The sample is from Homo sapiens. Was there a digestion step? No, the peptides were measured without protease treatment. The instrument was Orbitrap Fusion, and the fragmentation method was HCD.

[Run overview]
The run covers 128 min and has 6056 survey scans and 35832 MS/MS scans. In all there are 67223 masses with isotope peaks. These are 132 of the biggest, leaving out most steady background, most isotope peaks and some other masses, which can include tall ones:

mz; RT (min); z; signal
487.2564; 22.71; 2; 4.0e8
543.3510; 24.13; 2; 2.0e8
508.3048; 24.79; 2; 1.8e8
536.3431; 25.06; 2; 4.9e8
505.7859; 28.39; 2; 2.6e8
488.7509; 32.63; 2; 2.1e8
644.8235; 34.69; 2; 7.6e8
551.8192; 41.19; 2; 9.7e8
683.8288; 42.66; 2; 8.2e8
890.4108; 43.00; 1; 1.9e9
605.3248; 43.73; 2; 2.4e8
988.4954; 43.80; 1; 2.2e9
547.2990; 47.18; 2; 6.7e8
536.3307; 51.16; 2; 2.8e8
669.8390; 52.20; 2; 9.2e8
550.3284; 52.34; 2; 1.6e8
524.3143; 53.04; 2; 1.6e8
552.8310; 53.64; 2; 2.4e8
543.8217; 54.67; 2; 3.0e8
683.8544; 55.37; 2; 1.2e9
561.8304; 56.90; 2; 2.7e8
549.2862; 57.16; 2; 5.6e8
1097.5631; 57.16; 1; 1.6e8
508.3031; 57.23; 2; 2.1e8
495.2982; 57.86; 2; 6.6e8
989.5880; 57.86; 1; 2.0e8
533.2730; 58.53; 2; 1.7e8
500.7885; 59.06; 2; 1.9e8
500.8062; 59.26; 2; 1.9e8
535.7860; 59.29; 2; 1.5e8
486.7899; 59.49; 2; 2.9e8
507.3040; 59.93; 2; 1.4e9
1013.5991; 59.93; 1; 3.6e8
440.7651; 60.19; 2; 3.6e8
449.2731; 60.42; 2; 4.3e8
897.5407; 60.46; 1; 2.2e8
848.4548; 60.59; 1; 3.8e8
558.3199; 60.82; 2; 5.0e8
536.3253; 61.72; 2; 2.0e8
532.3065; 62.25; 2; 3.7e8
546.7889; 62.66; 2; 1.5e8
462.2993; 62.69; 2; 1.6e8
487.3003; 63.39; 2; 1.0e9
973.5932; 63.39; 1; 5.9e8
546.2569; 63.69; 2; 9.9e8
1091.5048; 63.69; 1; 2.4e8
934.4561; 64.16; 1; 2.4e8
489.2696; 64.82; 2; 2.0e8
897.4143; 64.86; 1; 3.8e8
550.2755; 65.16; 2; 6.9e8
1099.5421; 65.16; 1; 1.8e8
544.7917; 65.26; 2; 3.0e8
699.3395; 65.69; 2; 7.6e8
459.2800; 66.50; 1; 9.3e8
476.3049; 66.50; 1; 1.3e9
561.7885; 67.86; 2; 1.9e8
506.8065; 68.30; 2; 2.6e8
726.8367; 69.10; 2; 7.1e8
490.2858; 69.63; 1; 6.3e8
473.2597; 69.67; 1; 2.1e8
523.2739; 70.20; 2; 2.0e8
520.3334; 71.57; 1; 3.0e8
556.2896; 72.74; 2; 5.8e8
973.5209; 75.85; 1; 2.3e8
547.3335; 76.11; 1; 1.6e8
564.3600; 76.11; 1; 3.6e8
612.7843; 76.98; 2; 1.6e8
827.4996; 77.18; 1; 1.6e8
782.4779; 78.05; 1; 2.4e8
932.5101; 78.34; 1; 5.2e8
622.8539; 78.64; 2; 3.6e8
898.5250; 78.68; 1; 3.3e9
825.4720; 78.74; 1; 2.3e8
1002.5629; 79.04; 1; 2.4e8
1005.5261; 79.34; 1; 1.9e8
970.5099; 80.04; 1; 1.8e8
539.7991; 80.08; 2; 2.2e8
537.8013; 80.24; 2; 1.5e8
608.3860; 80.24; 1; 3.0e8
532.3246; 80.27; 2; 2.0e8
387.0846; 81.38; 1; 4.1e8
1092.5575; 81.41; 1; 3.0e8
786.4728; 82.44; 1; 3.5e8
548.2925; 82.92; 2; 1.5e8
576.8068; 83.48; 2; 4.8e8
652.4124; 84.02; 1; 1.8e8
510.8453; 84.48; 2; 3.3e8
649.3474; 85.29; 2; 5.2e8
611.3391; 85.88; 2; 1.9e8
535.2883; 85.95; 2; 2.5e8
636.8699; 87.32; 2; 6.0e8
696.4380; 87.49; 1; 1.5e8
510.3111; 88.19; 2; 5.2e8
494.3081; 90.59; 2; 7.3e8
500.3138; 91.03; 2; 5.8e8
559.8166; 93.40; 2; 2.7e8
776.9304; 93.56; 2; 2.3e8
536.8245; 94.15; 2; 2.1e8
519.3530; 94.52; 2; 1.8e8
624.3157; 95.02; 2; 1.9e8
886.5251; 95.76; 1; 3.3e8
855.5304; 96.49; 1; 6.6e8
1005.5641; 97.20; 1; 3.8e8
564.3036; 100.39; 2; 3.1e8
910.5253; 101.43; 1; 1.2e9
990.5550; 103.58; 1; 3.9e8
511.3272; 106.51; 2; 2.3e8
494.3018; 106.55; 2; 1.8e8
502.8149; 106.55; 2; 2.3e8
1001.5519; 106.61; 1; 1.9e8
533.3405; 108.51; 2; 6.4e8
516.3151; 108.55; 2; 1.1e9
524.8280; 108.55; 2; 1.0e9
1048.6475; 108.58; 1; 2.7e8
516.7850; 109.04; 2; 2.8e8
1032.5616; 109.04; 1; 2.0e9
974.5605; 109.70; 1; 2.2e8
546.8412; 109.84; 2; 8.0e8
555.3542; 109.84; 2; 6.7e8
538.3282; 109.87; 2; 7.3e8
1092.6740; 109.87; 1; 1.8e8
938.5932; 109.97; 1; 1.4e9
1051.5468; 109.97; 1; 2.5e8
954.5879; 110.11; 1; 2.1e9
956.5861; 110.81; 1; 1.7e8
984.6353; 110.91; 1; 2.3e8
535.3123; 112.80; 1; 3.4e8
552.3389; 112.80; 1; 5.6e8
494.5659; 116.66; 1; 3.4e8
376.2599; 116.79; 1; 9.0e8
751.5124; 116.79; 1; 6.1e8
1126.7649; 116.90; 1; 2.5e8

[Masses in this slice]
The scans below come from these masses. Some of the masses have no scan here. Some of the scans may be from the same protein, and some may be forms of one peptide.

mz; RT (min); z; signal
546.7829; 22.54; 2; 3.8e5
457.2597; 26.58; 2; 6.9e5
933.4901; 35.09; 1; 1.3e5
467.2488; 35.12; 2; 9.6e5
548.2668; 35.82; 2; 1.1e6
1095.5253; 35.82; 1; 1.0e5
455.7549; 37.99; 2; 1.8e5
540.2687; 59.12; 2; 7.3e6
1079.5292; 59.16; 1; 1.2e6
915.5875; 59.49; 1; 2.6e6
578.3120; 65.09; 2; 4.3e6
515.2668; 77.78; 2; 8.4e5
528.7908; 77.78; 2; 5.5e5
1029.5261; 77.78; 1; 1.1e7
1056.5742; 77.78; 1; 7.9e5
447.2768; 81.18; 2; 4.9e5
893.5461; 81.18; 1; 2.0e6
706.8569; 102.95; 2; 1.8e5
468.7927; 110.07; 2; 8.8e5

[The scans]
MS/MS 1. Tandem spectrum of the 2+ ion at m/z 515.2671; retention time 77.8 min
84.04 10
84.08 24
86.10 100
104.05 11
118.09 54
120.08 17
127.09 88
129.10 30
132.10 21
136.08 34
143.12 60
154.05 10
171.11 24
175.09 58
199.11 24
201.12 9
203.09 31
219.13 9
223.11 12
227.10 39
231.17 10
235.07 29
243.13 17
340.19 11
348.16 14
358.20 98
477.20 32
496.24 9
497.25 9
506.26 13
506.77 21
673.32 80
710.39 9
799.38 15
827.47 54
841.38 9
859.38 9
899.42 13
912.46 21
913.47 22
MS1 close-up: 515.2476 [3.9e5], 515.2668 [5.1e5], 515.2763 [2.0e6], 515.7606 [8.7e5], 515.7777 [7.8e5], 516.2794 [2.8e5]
What each peak is: 118.09: y_1, 219.13: y_2, 496.24: y_4, 171.11: b_2, 201.12: y_2-H2O, 143.12: a_2, 506.26: parent-H2O++, 86.10: Imm-L/I, 136.08: Imm-Y
ID: GLSYIYNTV
Probability: 0.99
Source protein: Conserved oligomeric Golgi complex subunit 6 (COG6, Q9Y2V7)
Likely also present: SM[Oxidation]LEPVPEL [z=2] - 132.10: y_1, 235.07: b_2, 348.16: b_3, 358.20: y_3, 477.20: b_4, 673.32: b_6, 899.42: b_8

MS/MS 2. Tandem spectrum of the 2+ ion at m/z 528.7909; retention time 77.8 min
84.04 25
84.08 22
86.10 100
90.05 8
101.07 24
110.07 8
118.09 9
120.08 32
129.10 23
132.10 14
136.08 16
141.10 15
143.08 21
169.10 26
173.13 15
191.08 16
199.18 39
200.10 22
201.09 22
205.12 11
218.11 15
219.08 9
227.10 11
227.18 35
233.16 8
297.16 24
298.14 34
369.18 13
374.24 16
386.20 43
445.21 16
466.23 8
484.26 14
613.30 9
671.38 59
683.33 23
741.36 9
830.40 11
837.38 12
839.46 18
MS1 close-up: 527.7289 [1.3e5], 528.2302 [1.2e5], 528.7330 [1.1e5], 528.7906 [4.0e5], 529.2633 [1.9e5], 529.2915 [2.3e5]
What each peak is: 90.05: y_1, 218.11: y_2, 386.20: y_4, 683.33: y_7, 830.40: y_8, 227.18: b_2, 374.24: b_3, 671.38: b_6, 839.46: b_8, 200.10: y_2-H2O, 201.09: y_2-NH3, 369.18: y_4-NH3, 199.18: a_2, 141.10: internal PA-CO, 169.10: internal PA, 227.10: internal EP, 297.16: internal PAQ, 298.14: internal PAE, 445.21: internal FPAE, 466.23: internal PAEPA, 84.04: Imm-E-H2O, 86.10: Imm-L/I, 101.07: Imm-Q, 120.08: Imm-F
ID: LIFPAEPAQA
Probability: 0.99
Source protein: Transcription factor p65 (RELA, Q04206)

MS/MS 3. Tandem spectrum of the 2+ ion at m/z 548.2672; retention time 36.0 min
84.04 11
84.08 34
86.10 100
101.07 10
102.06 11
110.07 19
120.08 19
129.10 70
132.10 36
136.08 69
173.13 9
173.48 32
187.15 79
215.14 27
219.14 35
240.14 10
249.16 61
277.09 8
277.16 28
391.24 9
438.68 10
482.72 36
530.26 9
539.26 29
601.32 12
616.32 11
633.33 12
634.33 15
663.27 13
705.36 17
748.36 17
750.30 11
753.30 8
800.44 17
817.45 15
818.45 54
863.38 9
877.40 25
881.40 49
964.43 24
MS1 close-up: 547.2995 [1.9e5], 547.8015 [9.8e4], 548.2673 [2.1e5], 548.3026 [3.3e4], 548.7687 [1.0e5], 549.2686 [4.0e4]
What each peak is: 132.10: y_1, 219.14: y_2, 753.30: y_6, 881.40: y_7, 215.14: b_2, 601.32: b_5, 748.36: b_6, 877.40: b_7, 964.43: b_8, 482.72: b_8++, 863.38: y_7-H2O, 187.15: a_2, 539.26: parent-H2O++, 277.09: internal EM[Oxidation], 84.04: Imm-E-H2O, 84.08: Imm-K-NH3, 86.10: Imm-L/I, 102.06: Imm-E
ID: TLKEEM[Oxidation]ESL
Probability: 0.99
Source protein: CTTNBP2 N-terminal-like protein (CTTNBP2NL, Q9P2B4)

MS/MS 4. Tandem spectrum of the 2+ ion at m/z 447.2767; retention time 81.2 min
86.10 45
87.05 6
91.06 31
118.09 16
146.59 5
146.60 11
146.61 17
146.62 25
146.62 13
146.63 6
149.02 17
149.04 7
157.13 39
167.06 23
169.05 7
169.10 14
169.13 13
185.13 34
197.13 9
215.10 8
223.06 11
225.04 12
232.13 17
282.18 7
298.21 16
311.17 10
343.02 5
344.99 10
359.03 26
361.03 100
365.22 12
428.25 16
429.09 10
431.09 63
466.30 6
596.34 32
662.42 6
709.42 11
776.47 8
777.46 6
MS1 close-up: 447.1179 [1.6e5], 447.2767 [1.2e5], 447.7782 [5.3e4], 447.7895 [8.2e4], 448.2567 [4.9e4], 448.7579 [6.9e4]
What each peak is: 118.09: y_1, 232.13: y_2, 428.25: y_4, 596.34: y_6, 709.42: y_7, 185.13: b_2, 298.21: b_3, 466.30: b_5, 662.42: b_7, 776.47: b_8, 215.10: y_2-NH3, 157.13: a_2, 282.18: internal LPA, 311.17: internal PVN, 365.22: internal PAPV, 86.10: Imm-L/I, 87.05: Imm-N
ID: AILPAPVNV
Probability: 0.99
Source protein: HMG domain-containing protein 3 (HMGXB3, Q12766)

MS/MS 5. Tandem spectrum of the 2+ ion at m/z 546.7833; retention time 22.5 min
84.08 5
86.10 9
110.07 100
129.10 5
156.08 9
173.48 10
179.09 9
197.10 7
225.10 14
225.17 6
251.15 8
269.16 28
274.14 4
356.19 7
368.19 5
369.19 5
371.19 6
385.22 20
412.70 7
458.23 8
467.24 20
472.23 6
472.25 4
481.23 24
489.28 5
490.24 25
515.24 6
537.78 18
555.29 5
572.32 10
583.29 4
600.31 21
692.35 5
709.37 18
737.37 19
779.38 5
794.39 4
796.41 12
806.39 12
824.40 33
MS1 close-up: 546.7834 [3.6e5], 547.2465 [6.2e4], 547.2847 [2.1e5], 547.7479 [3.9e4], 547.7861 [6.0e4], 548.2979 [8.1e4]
What each peak is: 269.16: y_2, 356.19: y_3, 385.22: b_3, 472.25: b_4, 600.31: b_5, 737.37: b_6, 369.19: b_6++, 824.40: b_7, 412.70: b_7++, 481.23: b_8++, 251.15: y_2-H2O, 368.19: b_3-NH3, 583.29: b_5-NH3, 806.39: b_7-H2O, 472.23: b_8-H2O++, 572.32: a_5, 709.37: a_6, 796.41: a_7, 537.78: parent-H2O++, 197.10: internal HS-CO, 225.10: internal HS, 86.10: Imm-L/I, 110.07: Imm-H
ID: RLDSQHSHL
Probability: 0.99
Source protein: BLOC-2 complex member HPS3 (HPS3, Q969F9)

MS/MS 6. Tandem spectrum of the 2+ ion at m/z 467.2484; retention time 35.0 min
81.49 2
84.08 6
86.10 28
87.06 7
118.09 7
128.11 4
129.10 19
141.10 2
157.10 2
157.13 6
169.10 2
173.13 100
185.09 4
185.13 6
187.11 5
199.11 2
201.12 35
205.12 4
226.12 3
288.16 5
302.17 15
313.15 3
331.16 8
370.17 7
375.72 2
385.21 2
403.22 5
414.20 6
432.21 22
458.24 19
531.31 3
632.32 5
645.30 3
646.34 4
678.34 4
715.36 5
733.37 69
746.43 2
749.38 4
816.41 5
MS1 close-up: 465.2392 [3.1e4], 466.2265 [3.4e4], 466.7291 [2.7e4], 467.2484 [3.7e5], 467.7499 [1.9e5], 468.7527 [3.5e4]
What each peak is: 118.09: y_1, 205.12: y_2, 302.17: y_3, 403.22: y_4, 531.31: y_5, 646.34: y_6, 733.37: y_7, 201.12: b_2, 288.16: b_3, 632.32: b_6, 816.41: b_8, 187.11: y_2-H2O, 385.21: y_4-H2O, 715.36: y_7-H2O, 173.13: a_2, 458.24: parent-H2O++, 157.10: internal PS-CO, 185.09: internal PS, 199.11: internal TP, 313.15: internal SDK-H2O, 331.16: internal SDK, 432.21: internal SDKT, 84.08: Imm-K-NH3, 86.10: Imm-L/I
ID: SLSDKTPSV
Probability: 0.99
Source protein: HMG domain-containing protein 3 (HMGXB3, Q12766)

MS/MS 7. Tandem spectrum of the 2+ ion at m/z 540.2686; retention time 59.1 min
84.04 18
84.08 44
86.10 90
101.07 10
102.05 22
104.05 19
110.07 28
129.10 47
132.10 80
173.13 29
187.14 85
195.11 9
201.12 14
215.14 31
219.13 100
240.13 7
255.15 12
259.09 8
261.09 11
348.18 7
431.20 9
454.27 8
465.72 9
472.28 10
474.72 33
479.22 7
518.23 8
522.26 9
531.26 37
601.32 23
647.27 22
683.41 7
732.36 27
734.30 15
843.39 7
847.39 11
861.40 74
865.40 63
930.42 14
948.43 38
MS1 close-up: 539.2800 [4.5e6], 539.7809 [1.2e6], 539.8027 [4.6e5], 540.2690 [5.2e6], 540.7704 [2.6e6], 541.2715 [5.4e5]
Against scan 3, the neutral mass is about 16.00 Da lighter. Recurring here: that scan's b_2, b_5, y_1 and y_2. Shifted by that mass, divided by the ion's charge: scan 3's b_6 to 732.36, b_7 to 861.40, b_8 to 948.43, b_8++ to 474.72, y_7 to 865.40.
What each peak is: 132.10: y_1, 219.13: y_2, 348.18: y_3, 479.22: y_4, 865.40: y_7, 215.14: b_2, 472.28: b_4, 601.32: b_5, 732.36: b_6, 861.40: b_7, 431.20: b_7++, 948.43: b_8, 474.72: b_8++, 201.12: y_2-H2O, 847.39: y_7-H2O, 454.27: b_4-H2O, 843.39: b_7-H2O, 930.42: b_8-H2O, 465.72: b_8-H2O++, 187.14: a_2, 531.26: parent-H2O++, 259.09: internal EE, 261.09: internal EM, 518.23: internal KEEM, 84.04: Imm-E-H2O, 84.08: Imm-K-NH3, 86.10: Imm-L/I, 102.05: Imm-E, 104.05: Imm-M
ID: TLKEEMESL
Probability: 0.99
Source protein: CTTNBP2 N-terminal-like protein (CTTNBP2NL, Q9P2B4)

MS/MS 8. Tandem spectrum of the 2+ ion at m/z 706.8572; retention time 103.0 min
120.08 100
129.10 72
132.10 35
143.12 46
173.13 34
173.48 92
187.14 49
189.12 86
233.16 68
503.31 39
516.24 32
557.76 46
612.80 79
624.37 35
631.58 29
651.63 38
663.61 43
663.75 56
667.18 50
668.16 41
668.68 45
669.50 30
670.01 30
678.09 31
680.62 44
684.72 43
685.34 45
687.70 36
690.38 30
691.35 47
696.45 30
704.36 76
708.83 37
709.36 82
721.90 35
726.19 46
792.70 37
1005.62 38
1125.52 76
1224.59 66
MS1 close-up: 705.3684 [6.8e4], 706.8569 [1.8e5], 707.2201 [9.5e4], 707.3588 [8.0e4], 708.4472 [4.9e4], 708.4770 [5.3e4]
What each peak is: 132.10: y_1, 189.12: y_2, 704.36: y_7, 709.36: b_6, 1125.52: b_10, 1224.59: b_11, 691.35: b_6-H2O, 233.16: a_2, 120.08: Imm-F
ID: FLFDSVSSQNVGL
Probability: 0.90
Source protein: Importin-5 (IPO5, O00410)

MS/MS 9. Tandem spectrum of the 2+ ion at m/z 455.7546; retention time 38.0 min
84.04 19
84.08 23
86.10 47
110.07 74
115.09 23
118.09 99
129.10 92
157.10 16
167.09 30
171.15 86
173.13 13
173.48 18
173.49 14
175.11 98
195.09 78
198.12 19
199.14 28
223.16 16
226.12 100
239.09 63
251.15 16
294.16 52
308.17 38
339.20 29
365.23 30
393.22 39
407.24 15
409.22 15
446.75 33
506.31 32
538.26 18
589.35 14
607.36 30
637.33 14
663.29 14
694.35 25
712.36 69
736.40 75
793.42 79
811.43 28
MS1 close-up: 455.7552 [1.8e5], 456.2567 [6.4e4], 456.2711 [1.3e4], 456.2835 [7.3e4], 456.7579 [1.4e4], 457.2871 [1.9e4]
What each peak is: 118.09: y_1, 175.11: y_2, 712.36: y_7, 811.43: y_8, 199.14: b_2, 393.22: b_4, 506.31: b_5, 607.36: b_6, 736.40: b_7, 793.42: b_8, 157.10: y_2-H2O, 637.33: y_6-H2O, 694.35: y_7-H2O, 589.35: b_6-H2O, 171.15: a_2, 365.23: a_4, 446.75: parent-H2O++, 167.09: internal GH-CO, 195.09: internal GH, 223.16: internal HI-CO, 251.15: internal HI, 294.16: internal VGH, 308.17: internal GHI, 407.24: internal VGHI, 409.22: internal GHIT, 84.04: Imm-E-H2O, 86.10: Imm-L/I, 110.07: Imm-H
ID: VVGHITEGV
Probability: 0.99
Source protein: Conserved oligomeric Golgi complex subunit 6 (COG6, Q9Y2V7)

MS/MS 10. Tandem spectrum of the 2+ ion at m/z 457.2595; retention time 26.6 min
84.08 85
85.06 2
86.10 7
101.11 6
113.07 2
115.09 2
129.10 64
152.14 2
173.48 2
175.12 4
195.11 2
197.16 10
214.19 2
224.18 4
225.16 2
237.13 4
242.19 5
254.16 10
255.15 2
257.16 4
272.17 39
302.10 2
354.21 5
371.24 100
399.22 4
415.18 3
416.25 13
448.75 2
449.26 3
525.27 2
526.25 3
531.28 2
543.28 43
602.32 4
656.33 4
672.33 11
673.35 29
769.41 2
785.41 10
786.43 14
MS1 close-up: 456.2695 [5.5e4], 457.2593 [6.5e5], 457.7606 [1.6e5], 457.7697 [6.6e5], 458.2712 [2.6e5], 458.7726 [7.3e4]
What each peak is: 371.24: y_3, 672.33: y_6, 785.41: y_7, 242.19: b_2, 543.28: b_5, 257.16: y_2-NH3, 354.21: y_3-NH3, 224.18: b_2-H2O, 225.16: b_2-NH3, 525.27: b_5-H2O, 526.25: b_5-NH3, 101.11: a_1, 214.19: a_2, 448.75: parent-NH3++, 302.10: internal GED, 415.18: internal LGED, 84.08: Imm-K-NH3, 86.10: Imm-L/I
ID: KLGEDPRV
Probability: 0.70
Source protein: HMG domain-containing protein 3 (HMGXB3, Q12766), if the peptide is right

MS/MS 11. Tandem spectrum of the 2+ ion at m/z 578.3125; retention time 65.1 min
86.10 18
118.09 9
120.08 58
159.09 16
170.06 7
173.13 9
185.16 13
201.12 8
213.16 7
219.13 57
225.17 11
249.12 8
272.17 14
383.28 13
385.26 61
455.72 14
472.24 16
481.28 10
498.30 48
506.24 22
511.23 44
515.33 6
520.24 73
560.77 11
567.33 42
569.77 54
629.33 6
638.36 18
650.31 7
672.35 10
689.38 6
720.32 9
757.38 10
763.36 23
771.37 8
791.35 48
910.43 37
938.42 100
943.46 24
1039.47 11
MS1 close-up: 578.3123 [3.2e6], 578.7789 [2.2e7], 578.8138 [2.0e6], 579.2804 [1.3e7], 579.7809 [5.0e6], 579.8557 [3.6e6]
What each peak is: 385.26: y_3, 629.33: y_5, 757.38: y_6, 943.46: y_7, 472.24: y_7++, 213.16: b_2, 771.37: b_6, 185.16: a_2, 86.10: Imm-L/I, 159.09: Imm-W
ID: IVWQEDPRL
Probability: 0.95
Source protein: Nucleolar protein 8 (NOL8, Q76FK4)

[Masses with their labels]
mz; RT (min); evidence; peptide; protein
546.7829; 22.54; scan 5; RLDSQHSHL; HPS3
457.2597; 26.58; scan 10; KLGEDPRV (uncertain); HMGXB3, if the peptide is right
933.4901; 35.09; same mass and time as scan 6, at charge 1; SLSDKTPSV; HMGXB3
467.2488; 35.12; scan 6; SLSDKTPSV; HMGXB3
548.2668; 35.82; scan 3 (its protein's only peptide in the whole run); TLKEEM[Oxidation]ESL; CTTNBP2NL (rests on one peptide)
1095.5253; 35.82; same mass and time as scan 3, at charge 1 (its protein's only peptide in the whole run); TLKEEM[Oxidation]ESL; CTTNBP2NL (rests on one peptide)
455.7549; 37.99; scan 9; VVGHITEGV; COG6
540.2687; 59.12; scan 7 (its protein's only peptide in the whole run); TLKEEMESL; CTTNBP2NL (rests on one peptide)
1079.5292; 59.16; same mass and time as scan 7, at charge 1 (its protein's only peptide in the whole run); TLKEEMESL; CTTNBP2NL (rests on one peptide)
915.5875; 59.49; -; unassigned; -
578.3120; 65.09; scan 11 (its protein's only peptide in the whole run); IVWQEDPRL; NOL8 (rests on one peptide)
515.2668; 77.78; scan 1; GLSYIYNTV; COG6
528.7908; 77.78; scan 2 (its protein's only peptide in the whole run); LIFPAEPAQA; RELA (rests on one peptide)
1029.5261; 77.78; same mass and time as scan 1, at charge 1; GLSYIYNTV; COG6
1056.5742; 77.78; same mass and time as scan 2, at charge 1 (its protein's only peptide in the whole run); LIFPAEPAQA; RELA (rests on one peptide)
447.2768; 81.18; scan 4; AILPAPVNV; HMGXB3
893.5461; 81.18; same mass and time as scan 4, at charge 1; AILPAPVNV; HMGXB3
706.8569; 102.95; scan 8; FLFDSVSSQNVGL; IPO5
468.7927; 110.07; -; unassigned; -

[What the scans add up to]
- Scans 1 and 9: 2 peptides of Conserved oligomeric Golgi complex subunit 6 (COG6, Q9Y2V7). These scans cover residues 345-353 and 549-557 of its 657 residues.
- Scans 4 and 6: 2 peptides of HMG domain-containing protein 3 (HMGXB3, Q12766). These scans cover residues 519-527 and 543-551 of its 1292 residues. Scan 10 may belong here too.